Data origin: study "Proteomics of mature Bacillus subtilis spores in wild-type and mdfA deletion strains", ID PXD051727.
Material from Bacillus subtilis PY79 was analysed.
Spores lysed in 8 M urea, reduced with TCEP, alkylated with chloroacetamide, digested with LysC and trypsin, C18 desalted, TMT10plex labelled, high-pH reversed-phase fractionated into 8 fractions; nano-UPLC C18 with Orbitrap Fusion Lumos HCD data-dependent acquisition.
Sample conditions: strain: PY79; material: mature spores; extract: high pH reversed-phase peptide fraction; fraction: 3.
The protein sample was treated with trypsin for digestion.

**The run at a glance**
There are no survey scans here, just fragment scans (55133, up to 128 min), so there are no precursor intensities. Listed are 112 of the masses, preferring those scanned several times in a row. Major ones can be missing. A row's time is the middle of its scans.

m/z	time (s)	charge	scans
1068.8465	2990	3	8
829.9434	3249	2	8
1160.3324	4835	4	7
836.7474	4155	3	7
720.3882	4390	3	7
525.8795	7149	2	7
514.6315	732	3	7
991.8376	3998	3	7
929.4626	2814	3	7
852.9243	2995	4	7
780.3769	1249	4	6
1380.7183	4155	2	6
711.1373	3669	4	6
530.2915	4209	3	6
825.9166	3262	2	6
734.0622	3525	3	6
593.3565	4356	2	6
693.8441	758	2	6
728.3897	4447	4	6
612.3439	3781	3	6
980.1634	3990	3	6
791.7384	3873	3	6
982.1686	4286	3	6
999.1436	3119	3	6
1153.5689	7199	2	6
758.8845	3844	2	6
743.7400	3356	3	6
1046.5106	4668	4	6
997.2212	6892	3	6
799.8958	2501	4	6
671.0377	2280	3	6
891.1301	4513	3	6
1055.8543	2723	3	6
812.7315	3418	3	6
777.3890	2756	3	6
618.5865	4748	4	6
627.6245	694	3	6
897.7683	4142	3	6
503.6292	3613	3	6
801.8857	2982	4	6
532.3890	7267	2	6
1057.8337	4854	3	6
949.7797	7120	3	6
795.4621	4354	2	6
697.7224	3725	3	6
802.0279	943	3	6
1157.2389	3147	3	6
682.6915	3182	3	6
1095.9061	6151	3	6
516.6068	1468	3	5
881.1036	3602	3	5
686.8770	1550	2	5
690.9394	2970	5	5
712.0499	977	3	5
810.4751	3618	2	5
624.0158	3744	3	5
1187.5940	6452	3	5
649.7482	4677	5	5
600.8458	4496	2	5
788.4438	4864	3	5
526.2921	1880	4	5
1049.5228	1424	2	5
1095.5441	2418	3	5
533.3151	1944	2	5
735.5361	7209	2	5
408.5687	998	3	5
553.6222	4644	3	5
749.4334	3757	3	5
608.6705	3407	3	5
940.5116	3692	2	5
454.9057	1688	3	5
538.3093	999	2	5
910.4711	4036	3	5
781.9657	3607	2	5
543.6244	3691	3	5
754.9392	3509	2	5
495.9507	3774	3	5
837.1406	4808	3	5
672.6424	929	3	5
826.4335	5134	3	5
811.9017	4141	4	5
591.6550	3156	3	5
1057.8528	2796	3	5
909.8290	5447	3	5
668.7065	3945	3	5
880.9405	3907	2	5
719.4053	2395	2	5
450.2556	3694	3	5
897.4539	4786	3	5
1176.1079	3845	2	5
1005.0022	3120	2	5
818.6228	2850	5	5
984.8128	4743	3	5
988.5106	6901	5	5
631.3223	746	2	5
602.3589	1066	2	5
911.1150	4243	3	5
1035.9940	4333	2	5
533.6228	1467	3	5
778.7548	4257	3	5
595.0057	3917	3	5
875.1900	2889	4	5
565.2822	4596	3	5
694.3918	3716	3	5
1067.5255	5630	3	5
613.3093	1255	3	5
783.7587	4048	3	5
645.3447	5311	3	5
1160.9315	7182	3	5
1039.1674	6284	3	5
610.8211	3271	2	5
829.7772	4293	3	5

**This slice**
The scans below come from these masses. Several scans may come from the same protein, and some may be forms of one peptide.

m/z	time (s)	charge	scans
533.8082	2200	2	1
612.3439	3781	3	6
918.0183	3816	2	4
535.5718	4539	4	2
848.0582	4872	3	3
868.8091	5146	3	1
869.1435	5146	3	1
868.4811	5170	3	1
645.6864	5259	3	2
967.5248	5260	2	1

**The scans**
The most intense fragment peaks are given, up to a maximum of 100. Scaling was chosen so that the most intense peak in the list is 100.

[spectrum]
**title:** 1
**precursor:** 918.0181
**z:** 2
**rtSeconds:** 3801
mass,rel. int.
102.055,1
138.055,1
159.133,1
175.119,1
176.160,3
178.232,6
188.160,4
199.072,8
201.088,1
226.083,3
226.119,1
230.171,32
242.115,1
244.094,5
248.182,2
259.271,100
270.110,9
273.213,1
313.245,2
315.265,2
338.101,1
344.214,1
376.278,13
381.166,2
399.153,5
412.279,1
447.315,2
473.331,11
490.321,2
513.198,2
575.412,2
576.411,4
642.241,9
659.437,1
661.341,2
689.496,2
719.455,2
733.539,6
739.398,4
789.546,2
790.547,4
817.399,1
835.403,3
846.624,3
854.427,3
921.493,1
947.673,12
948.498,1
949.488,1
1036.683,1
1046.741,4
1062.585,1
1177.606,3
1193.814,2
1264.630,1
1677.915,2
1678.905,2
Fragment matches: y1 +K[TMT6plex] at 376.28 | y2 +P at 473.33 | y4 +SV at 659.44 | b1 +[TMT6plex]-N at 344.21 | b4 +TSE at 661.34 | b6 +SS at 835.40 | b7 +L at 948.50 | b6-H2O at 817.40 | immonium E at 102.06 | intact tag at 230.17
Call: [TMT6plex]-NTSESSLLDSVPK[TMT6plex], 90%

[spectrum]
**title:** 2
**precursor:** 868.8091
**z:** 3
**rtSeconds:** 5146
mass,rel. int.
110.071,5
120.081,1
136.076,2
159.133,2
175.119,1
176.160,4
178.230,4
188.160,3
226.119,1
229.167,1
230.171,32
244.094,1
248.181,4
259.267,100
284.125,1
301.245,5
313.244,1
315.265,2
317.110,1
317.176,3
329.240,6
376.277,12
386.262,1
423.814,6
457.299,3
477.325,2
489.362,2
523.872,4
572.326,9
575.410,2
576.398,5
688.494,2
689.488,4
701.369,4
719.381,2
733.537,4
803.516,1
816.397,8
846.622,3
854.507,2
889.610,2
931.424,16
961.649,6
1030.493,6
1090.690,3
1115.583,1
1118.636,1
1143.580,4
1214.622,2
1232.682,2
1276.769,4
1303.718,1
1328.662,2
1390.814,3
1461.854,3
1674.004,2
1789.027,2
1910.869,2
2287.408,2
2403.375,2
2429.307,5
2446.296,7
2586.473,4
Fragment matches: y1 +K[TMT6plex] at 376.28 | y2 +K[TMT6plex] at 733.54 | y3 +I at 846.62 | y3 2+ at 423.81 | y4 +N[Deamidated] at 961.65 | y5 +E at 1090.69 | y6 +W at 1276.77 | y7 +N at 1390.81 | y8 +A at 1461.85 | y10 +VL at 1674.00 | y11 +D at 1789.03 | b1 +[TMT6plex]-V at 329.24 | b2 +Q at 457.30 | b3 +D at 572.33 | b4 +E at 701.37 | b5 +N[Deamidated] at 816.40 | b6 +D at 931.42 | b7 +V at 1030.49 | b8 +L at 1143.58 | b9 +A at 1214.62 | b10 +N at 1328.66 | a1 at 301.25 | a8 at 1115.58 | intact tag at 230.17
Call: [TMT6plex]-VQDEN[Deamidated]DVLANWEN[Deamidated]IK[TMT6plex]K[TMT6plex], 99%

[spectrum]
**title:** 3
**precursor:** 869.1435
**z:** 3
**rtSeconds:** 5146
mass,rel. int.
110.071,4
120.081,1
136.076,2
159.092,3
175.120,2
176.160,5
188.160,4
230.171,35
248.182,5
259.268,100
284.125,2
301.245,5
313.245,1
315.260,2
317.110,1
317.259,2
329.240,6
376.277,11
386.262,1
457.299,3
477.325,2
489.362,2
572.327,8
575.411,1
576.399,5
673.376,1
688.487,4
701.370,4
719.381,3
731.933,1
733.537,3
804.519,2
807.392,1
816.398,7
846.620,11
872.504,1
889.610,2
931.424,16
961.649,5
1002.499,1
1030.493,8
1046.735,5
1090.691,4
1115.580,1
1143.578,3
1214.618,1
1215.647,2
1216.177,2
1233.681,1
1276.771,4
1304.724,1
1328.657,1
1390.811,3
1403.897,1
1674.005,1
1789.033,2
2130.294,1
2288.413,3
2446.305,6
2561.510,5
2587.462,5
Fragment matches: y1 +K[TMT6plex] at 376.28 | y2 +K[TMT6plex] at 733.54 | y3 +I at 846.62 | y4 +D at 961.65 | y5 +E at 1090.69 | y6 +W at 1276.77 | y7 +N at 1390.81 | y10 +VLA at 1674.01 | y11 +D at 1789.03 | b1 +[TMT6plex]-V at 329.24 | b2 +Q at 457.30 | b3 +D at 572.33 | b4 +E at 701.37 | b5 +N[Deamidated] at 816.40 | b6 +D at 931.42 | b7 +V at 1030.49 | b8 +L at 1143.58 | b9 +A at 1214.62 | b10 +N at 1328.66 | a1 at 301.25 | a4 at 673.38 | a7 at 1002.50 | a8 at 1115.58 | immonium W at 159.09 | intact tag at 230.17
Call: [TMT6plex]-VQDEN[Deamidated]DVLANWEDIK[TMT6plex]K[TMT6plex] isolated at M+1, 90%

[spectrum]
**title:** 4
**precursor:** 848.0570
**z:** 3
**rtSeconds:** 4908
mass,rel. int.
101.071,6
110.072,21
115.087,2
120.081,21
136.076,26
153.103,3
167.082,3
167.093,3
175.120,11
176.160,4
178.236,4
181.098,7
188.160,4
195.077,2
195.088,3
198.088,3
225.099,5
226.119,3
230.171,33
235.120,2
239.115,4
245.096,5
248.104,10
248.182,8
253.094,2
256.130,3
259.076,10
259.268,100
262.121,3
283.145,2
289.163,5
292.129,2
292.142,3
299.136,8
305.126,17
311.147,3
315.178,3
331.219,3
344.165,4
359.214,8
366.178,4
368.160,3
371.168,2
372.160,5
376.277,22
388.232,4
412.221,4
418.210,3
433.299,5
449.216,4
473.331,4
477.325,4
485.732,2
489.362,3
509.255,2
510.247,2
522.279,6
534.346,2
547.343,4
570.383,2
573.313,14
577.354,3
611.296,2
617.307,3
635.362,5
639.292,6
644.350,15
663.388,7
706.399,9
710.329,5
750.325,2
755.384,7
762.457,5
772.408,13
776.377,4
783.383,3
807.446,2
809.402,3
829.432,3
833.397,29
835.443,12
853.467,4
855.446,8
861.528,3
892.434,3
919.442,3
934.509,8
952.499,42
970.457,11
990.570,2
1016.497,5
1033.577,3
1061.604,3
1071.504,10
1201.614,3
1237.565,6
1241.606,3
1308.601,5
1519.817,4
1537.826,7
Fragment matches: none made
Call: unassigned

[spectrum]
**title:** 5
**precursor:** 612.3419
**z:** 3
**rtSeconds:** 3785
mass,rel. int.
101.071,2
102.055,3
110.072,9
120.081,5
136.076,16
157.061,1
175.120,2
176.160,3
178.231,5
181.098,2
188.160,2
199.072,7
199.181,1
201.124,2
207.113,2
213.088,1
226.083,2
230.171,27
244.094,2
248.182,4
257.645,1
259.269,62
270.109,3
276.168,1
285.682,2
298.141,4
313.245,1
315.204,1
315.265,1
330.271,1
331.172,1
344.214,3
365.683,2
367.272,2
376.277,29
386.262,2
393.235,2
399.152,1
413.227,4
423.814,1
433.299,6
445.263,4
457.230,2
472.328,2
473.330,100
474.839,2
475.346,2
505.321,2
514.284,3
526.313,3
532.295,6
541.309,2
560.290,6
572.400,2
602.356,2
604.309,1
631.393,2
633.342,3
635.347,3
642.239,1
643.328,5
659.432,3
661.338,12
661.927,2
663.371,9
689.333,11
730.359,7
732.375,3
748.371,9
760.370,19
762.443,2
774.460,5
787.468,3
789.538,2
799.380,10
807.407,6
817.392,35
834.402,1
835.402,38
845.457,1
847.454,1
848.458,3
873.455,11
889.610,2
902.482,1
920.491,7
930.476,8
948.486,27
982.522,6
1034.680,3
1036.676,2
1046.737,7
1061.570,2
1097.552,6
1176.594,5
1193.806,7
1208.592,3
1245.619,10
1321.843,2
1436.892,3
Same neutral mass as scan 1, in a different charge state and at about the same time. The peaks in common include scan 1's b1, b4, b6, b7, y1, y2 and y4.
Fragment matches: y1 +K[TMT6plex] at 376.28 | y2 +P at 473.33 | y3 +V at 572.40 | y4 +S at 659.43 | y5 +D at 774.46 | b1 +[TMT6plex]-N at 344.21 | b2 +T at 445.26 | b3 +S at 532.30 | b4 +E at 661.34 | b5 +S at 748.37 | b6 +S at 835.40 | b7 +L at 948.49 | b8 +L at 1061.57 | b9 +D at 1176.59 | b3-H2O at 514.28 | b4-H2O at 643.33 | b5-H2O at 730.36 | b6-H2O at 817.39 | b7-H2O at 930.48 | b10-H2O at 1245.62 | a4 at 633.34 | a6 at 807.41 | a7 at 920.49 | int. SL at 201.12 | immonium E at 102.06 | intact tag at 230.17
Call: [TMT6plex]-NTSESSLLDSVPK[TMT6plex], 99%

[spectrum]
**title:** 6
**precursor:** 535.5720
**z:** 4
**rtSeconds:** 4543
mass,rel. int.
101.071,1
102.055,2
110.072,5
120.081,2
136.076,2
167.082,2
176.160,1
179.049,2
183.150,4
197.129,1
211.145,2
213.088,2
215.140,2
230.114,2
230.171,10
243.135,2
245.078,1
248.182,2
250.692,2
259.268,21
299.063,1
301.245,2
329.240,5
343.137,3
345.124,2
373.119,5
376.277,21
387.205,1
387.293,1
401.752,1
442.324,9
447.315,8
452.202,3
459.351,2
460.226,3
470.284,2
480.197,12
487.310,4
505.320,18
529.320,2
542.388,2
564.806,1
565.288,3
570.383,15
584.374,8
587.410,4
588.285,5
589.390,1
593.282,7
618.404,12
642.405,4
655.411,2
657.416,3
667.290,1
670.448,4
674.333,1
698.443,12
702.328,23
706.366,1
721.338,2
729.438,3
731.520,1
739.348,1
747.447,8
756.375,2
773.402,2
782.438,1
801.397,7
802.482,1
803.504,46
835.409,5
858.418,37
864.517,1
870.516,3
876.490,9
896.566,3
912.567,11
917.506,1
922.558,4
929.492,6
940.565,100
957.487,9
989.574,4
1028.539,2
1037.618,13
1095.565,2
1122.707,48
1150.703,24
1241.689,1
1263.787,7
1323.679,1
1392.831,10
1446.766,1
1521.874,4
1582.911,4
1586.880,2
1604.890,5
Fragment matches: y1 +K[TMT6plex] at 376.28 | y2 +E at 505.32 | y3 +L at 618.40 | y4 +E at 747.45 | y5 +E at 876.49 | y6 +I at 989.57 | b3 +[TMT6plex]-TK[TMT6plex]D at 803.50 | b4 +H at 940.57 | b5 +P at 1037.62 | b6 +L at 1150.70 | b7 +I at 1263.79 | b8 +E at 1392.83 | b9 +E at 1521.87 | y2-H2O at 487.31 | y4-H2O at 729.44 | b4-H2O at 922.56 | a4 at 912.57 | a6 at 1122.71 | int. PL-CO at 183.15 | int. PL at 211.15 | int. IE-CO at 215.14 | int. IE at 243.14 | immonium E at 102.06 | immonium H at 110.07 | intact tag at 230.17
Call: [TMT6plex]-TK[TMT6plex]DHPLIEELEK[TMT6plex], 99%

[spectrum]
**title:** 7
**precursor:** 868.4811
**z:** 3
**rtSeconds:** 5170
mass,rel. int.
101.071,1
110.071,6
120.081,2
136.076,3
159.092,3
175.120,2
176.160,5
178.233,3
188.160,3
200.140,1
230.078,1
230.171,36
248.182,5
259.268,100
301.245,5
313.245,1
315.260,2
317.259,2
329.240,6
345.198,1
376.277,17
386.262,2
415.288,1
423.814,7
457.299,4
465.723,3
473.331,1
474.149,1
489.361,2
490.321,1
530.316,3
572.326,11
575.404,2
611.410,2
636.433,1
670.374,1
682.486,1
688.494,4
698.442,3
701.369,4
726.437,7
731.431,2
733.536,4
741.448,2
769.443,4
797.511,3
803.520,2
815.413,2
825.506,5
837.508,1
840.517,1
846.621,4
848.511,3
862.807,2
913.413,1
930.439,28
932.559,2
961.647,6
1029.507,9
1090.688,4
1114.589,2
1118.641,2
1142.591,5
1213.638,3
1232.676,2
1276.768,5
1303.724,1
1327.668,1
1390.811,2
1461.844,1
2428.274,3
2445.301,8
Fragment matches: y1 +K[TMT6plex] at 376.28 | y2 +K[TMT6plex] at 733.54 | y3 +I at 846.62 | y3 2+ at 423.81 | y4 +D at 961.65 | y5 +E at 1090.69 | y6 +W at 1276.77 | y7 +N at 1390.81 | y8 +A at 1461.84 | y8 2+ at 731.43 | y10 2+ +VL at 837.51 | b1 +[TMT6plex]-V at 329.24 | b2 +Q at 457.30 | b3 +D at 572.33 | b4 +E at 701.37 | b5 +N at 815.41 | b6 +D at 930.44 | b7 +V at 1029.51 | b8 +L at 1142.59 | b9 +A at 1213.64 | b10 +N at 1327.67 | b15 2+ at 1114.59 | b6-NH3 at 913.41 | a1 at 301.25 | p-NH3 3+ at 862.81 | int. DEND at 474.15 | immonium Q at 101.07 | immonium W at 159.09 | intact tag at 230.17
Call: [TMT6plex]-VQDENDVLANWEDIK[TMT6plex]K[TMT6plex], 99%

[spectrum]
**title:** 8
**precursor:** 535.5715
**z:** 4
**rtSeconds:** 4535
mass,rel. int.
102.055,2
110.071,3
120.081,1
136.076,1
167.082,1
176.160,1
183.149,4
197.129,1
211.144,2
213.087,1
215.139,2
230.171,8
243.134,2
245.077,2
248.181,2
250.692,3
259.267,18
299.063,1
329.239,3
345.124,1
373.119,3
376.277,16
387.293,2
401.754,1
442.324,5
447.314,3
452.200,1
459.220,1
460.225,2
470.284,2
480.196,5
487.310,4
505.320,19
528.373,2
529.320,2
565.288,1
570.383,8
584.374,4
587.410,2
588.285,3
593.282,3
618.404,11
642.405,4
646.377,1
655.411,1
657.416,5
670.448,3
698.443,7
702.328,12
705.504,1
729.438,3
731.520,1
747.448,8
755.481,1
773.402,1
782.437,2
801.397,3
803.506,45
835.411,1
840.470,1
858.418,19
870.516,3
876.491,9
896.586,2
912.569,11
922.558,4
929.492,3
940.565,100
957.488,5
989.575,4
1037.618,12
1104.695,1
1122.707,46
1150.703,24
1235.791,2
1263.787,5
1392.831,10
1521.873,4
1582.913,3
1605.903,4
Same precursor as scan 6 and at about the same time. The peaks in common include that scan's b8, b9, y1, y2, y3, y4, y5 and y6.
Fragment matches: y1 +K[TMT6plex] at 376.28 | y2 +E at 505.32 | y3 +L at 618.40 | y4 +E at 747.45 | y5 +E at 876.49 | y6 +I at 989.58 | b3 +[TMT6plex]-TK[TMT6plex]D at 803.51 | b4 +H at 940.57 | b5 +P at 1037.62 | b6 +L at 1150.70 | b7 +I at 1263.79 | b8 +E at 1392.83 | b9 +E at 1521.87 | y2-H2O at 487.31 | y4-H2O at 729.44 | b4-H2O at 922.56 | a4 at 912.57 | a6 at 1122.71 | a7 at 1235.79 | int. PL-CO at 183.15 | int. PL at 211.14 | int. IE-CO at 215.14 | int. IE at 243.13 | immonium E at 102.06 | immonium H at 110.07 | intact tag at 230.17
Call: [TMT6plex]-TK[TMT6plex]DHPLIEELEK[TMT6plex], 99%

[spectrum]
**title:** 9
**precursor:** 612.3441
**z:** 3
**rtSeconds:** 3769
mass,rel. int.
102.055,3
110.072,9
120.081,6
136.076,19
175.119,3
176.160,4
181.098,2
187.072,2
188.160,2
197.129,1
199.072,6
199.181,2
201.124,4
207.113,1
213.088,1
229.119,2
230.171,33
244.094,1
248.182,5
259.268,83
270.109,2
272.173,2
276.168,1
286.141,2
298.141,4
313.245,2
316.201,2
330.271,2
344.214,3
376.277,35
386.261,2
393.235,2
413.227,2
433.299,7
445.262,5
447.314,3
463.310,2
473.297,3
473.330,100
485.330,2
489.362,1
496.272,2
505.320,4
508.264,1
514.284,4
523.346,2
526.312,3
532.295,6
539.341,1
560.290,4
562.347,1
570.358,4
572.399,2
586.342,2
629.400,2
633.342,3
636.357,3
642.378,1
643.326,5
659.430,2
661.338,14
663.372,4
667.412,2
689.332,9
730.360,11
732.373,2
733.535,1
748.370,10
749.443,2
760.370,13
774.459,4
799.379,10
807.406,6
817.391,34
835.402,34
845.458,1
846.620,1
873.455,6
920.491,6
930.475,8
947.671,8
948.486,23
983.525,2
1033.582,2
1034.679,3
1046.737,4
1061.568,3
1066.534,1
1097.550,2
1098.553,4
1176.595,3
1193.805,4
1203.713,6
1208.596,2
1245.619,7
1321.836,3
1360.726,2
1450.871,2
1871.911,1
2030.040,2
Same precursor as scan 5 and at about the same time. Shared peaks include that scan's b7, b8, b9, y1, y2, y3, y4 and y5.
Fragment matches: y1 +K[TMT6plex] at 376.28 | y2 +P at 473.33 | y3 +V at 572.40 | y4 +S at 659.43 | y5 +D at 774.46 | b1 +[TMT6plex]-N at 344.21 | b2 +T at 445.26 | b3 +S at 532.30 | b4 +E at 661.34 | b5 +S at 748.37 | b6 +S at 835.40 | b7 +L at 948.49 | b8 +L at 1061.57 | b9 +D at 1176.60 | b3-H2O at 514.28 | b4-H2O at 643.33 | b5-H2O at 730.36 | b6-H2O at 817.39 | b7-H2O at 930.48 | b10-H2O at 1245.62 | a4 at 633.34 | a6 at 807.41 | a7 at 920.49 | a8 at 1033.58 | int. VP at 197.13 | int. SL at 201.12 | int. LD at 229.12 | immonium E at 102.06 | intact tag at 230.17
Call: [TMT6plex]-NTSESSLLDSVPK[TMT6plex], 99%

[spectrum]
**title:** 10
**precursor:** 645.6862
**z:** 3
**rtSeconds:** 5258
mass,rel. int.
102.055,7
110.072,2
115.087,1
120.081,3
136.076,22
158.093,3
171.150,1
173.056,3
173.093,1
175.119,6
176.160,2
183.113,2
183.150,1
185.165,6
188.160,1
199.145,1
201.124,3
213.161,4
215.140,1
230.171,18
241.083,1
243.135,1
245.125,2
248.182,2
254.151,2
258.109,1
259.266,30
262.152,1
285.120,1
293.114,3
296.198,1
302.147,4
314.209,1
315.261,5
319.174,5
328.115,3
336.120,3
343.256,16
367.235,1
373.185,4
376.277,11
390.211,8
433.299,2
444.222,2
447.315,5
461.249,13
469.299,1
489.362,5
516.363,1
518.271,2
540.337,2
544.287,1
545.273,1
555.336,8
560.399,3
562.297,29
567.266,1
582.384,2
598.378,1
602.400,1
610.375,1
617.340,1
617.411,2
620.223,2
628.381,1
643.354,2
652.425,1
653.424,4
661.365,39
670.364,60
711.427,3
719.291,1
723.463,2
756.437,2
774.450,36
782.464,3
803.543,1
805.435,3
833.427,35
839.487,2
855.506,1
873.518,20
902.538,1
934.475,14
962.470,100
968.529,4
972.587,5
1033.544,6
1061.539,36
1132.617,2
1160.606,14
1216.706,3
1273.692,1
Fragment matches: y1 +R at 175.12 | y2 +S at 262.15 | y3 +G at 319.17 | y4 +A at 390.21 | y5 +A at 461.25 | y6 +T at 562.30 | y7 +V at 661.37 | y8 +I at 774.45 | y9 +V at 873.52 | y10 +V at 972.59 | b1 +[TMT6plex]-L at 343.26 | b3 +PD at 555.34 | b4 +D at 670.36 | b5 +Y at 833.43 | b6 +E at 962.47 | b7 +V at 1061.54 | b8 +V at 1160.61 | b9 +I at 1273.69 | y1-NH3 at 158.09 | y2-NH3 at 245.13 | y3-NH3 at 302.15 | y4-NH3 at 373.19 | y5-NH3 at 444.22 | y6-H2O at 544.29 | y6-NH3 at 545.27 | y7-H2O at 643.35 | y8-H2O at 756.44 | y9-H2O at 855.51 | a1 at 315.26 | a5 at 805.44 | a6 at 934.48 | a7 at 1033.54 | a8 at 1132.62 | int. VV-CO at 171.15 | int. TA at 173.09 | int. VT-H2O at 183.11 | int. VI-CO at 185.17 | int. VV at 199.15 | int. VT at 201.12 | int. VI at 213.16 | int. YE at 293.11 | int. IVT-H2O at 296.20 | int. IVT at 314.21 | int. PDD at 328.12 | int. PDDYE at 620.22 | int. PDDYEV at 719.29 | immonium E at 102.06 | immonium Y at 136.08 | intact tag at 230.17
Call: [TMT6plex]-LPDDYEVVIVTAAGSR isolated at M+1, 99%

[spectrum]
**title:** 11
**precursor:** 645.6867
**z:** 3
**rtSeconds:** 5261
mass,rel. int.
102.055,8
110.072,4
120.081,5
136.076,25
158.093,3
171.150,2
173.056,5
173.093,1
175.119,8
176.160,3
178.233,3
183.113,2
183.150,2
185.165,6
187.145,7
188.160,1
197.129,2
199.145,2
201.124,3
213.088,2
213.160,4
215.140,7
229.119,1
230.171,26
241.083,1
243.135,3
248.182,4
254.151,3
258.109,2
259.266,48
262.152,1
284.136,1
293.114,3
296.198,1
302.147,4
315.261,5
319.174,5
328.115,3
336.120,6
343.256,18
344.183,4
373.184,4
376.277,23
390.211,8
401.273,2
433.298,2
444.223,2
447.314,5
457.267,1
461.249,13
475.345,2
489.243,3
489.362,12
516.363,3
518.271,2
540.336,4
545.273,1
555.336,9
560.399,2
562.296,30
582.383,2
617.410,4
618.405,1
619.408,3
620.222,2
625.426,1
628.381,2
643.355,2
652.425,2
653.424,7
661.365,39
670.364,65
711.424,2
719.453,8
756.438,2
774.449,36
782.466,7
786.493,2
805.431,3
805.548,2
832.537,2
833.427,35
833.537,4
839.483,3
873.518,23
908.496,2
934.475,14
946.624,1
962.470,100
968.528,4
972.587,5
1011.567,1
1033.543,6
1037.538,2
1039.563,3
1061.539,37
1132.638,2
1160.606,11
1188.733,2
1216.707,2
Fragment matches: y1 +R at 175.12 | y2 +S at 262.15 | y3 +G at 319.17 | y4 +A at 390.21 | y5 +A at 461.25 | y6 +T at 562.30 | y7 +V at 661.37 | y8 +I at 774.45 | y9 +V at 873.52 | y10 +V at 972.59 | b1 +[TMT6plex]-L at 343.26 | b3 +PD at 555.34 | b4 +D at 670.36 | b5 +Y at 833.43 | b6 +E at 962.47 | b7 +V at 1061.54 | b8 +V at 1160.61 | y1-NH3 at 158.09 | y3-NH3 at 302.15 | y4-NH3 at 373.18 | y5-NH3 at 444.22 | y6-NH3 at 545.27 | y7-H2O at 643.36 | y8-H2O at 756.44 | a1 at 315.26 | a5 at 805.43 | a6 at 934.48 | a7 at 1033.54 | int. VV-CO at 171.15 | int. TA at 173.09 | int. VT-H2O at 183.11 | int. VI-CO at 185.17 | int. VV at 199.15 | int. VT at 201.12 | int. PD at 213.09 | int. VI at 213.16 | int. EV at 229.12 | int. YE at 293.11 | int. PDD at 328.12 | int. PDDYE at 620.22 | immonium E at 102.06 | immonium Y at 136.08 | intact tag at 230.17
Call: [TMT6plex]-LPDDYEVVIVTAAGSR isolated at M+1, 99%

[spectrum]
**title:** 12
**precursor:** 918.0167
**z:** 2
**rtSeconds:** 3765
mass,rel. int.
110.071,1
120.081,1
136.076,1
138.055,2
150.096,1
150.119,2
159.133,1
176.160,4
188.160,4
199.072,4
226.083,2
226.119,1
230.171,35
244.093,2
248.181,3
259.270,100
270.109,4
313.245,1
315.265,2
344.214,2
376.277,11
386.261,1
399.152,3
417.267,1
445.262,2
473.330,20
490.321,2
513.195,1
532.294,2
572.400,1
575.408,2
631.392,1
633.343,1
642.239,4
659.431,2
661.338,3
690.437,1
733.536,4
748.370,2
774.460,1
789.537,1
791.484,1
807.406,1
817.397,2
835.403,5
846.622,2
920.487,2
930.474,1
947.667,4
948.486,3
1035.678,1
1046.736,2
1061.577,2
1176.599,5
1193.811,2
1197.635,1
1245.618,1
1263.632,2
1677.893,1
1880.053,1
Same precursor as scan 1. Recurring here: that scan's b1, b4, b6, b7, y1, y2 and y4.
Fragment matches: y1 +K[TMT6plex] at 376.28 | y2 +P at 473.33 | y3 +V at 572.40 | y4 +S at 659.43 | y5 +D at 774.46 | b1 +[TMT6plex]-N at 344.21 | b2 +T at 445.26 | b3 +S at 532.29 | b4 +E at 661.34 | b5 +S at 748.37 | b6 +S at 835.40 | b7 +L at 948.49 | b8 +L at 1061.58 | b9 +D at 1176.60 | b10 +S at 1263.63 | b6-H2O at 817.40 | b7-H2O at 930.47 | b10-H2O at 1245.62 | a2 at 417.27 | a4 at 633.34 | a6 at 807.41 | a7 at 920.49 | intact tag at 230.17
Call: [TMT6plex]-NTSESSLLDSVPK[TMT6plex], 90%

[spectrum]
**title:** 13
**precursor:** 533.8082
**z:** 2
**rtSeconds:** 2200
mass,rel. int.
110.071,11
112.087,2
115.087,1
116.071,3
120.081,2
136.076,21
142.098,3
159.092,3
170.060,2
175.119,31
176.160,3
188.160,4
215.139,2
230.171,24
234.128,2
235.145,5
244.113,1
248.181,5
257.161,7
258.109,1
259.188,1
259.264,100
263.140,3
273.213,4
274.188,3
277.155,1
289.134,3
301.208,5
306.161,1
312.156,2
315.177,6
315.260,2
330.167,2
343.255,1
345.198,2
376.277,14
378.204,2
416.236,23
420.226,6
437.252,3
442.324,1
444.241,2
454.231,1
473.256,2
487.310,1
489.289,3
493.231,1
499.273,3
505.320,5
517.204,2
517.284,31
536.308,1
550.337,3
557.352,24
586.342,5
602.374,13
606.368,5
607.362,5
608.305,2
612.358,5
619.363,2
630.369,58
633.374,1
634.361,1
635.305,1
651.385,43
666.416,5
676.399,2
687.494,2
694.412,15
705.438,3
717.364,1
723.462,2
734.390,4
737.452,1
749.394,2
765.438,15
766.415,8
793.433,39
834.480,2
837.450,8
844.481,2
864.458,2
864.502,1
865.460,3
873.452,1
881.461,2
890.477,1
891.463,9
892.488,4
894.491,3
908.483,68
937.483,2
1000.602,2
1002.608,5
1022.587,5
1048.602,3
Fragment matches: y1 +R at 175.12 | y2 +V at 274.19 | y3 +Y at 437.25 | y4 +L at 550.34 | y5 +T at 651.39 | y6 +D at 766.42 | b1 +[TMT6plex]-A at 301.21 | b2 +D at 416.24 | b3 +T at 517.28 | b4 +L at 630.37 | b5 +Y at 793.43 | y2-NH3 at 257.16 | y3-NH3 at 420.23 | y5-H2O at 633.37 | y5-NH3 at 634.36 | b3-H2O at 499.27 | b4-H2O at 612.36 | a1 at 273.21 | a3 at 489.29 | a4 at 602.37 | a5 at 765.44 | int. TL at 215.14 | int. YV-CO at 235.15 | int. YV at 263.14 | int. LY at 277.16 | int. DTL-H2O at 312.16 | int. DTL at 330.17 | int. TLY at 378.20 | int. DTLY at 493.23 | immonium R-NH3 at 112.09 | immonium Y at 136.08 | intact tag at 230.17
Call: [TMT6plex]-ADTLYVR, 99%

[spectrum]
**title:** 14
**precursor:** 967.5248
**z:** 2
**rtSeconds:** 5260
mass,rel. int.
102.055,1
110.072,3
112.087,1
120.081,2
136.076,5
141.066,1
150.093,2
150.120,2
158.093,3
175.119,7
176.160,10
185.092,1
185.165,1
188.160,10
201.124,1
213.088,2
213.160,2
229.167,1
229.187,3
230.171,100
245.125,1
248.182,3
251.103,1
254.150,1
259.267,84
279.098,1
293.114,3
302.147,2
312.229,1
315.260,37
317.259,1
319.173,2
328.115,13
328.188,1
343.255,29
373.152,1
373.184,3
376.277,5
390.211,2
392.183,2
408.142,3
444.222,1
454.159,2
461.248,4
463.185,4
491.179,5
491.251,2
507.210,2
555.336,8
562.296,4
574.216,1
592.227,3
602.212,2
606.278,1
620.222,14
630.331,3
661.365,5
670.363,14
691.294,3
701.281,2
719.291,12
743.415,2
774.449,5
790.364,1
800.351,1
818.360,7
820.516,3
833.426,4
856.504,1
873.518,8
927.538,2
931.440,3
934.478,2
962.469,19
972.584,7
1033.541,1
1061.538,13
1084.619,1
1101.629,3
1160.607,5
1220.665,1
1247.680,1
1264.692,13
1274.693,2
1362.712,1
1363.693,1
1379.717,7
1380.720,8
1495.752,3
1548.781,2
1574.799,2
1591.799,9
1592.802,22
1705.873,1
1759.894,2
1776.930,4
Fragment matches: y1 +R at 175.12 | y3 +GS at 319.17 | y4 +A at 390.21 | y5 +A at 461.25 | y6 +T at 562.30 | y7 +V at 661.37 | y8 +I at 774.45 | y9 +V at 873.52 | y10 +V at 972.58 | y11 +E at 1101.63 | y12 +Y at 1264.69 | y13 +D at 1379.72 | y15 +PD at 1591.80 | b1 +[TMT6plex]-L at 343.26 | b3 +PD at 555.34 | b4 +D at 670.36 | b5 +Y at 833.43 | b6 +E at 962.47 | b7 +V at 1061.54 | b8 +V at 1160.61 | y1-NH3 at 158.09 | y2-NH3 at 245.13 | y3-NH3 at 302.15 | y4-NH3 at 373.18 | y5-NH3 at 444.22 | a1 at 315.26 | a6 at 934.48 | a7 at 1033.54 | int. VVI at 312.23 | int. PDD at 328.12 | int. EVV at 328.19 | int. YEV at 392.18 | int. DYE at 408.14 | int. PDDY at 491.18 | int. YEVV at 491.25 | int. DYEV at 507.21 | int. PDDYE at 620.22 | int. PDDYEV at 719.29 | immonium E at 102.06 | immonium R-NH3 at 112.09 | immonium Y at 136.08 | intact tag at 230.17 | y13 M+1 at 1380.72
Call: [TMT6plex]-LPDDYEVVIVTAAGSR, 99%

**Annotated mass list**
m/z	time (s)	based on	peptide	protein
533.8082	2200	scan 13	[TMT6plex]-ADTLYVR	yabN
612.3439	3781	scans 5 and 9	[TMT6plex]-NTSESSLLDSVPK[TMT6plex]	yabN
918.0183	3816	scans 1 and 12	[TMT6plex]-NTSESSLLDSVPK[TMT6plex]	yabN
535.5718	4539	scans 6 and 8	[TMT6plex]-TK[TMT6plex]DHPLIEELEK[TMT6plex]	yabN
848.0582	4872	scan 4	unlabelled	-
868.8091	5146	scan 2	[TMT6plex]-VQDEN[Deamidated]DVLANWEN[Deamidated]IK[TMT6plex]K[TMT6plex]	a variant or close relative of yabN
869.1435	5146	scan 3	[TMT6plex]-VQDEN[Deamidated]DVLANWEDIK[TMT6plex]K[TMT6plex] isolated at M+1	yabN
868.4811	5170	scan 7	[TMT6plex]-VQDENDVLANWEDIK[TMT6plex]K[TMT6plex]	yabN
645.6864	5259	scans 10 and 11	[TMT6plex]-LPDDYEVVIVTAAGSR isolated at M+1	yabN
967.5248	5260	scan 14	[TMT6plex]-LPDDYEVVIVTAAGSR	yabN

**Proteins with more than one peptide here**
- Scans 1, 2, 3, 5, 6, 7, 8, 9, 10, 11, 12, 13 and 14: 6 peptides of Uncharacterized protein YabN (yabN, P37556) or of its close relatives.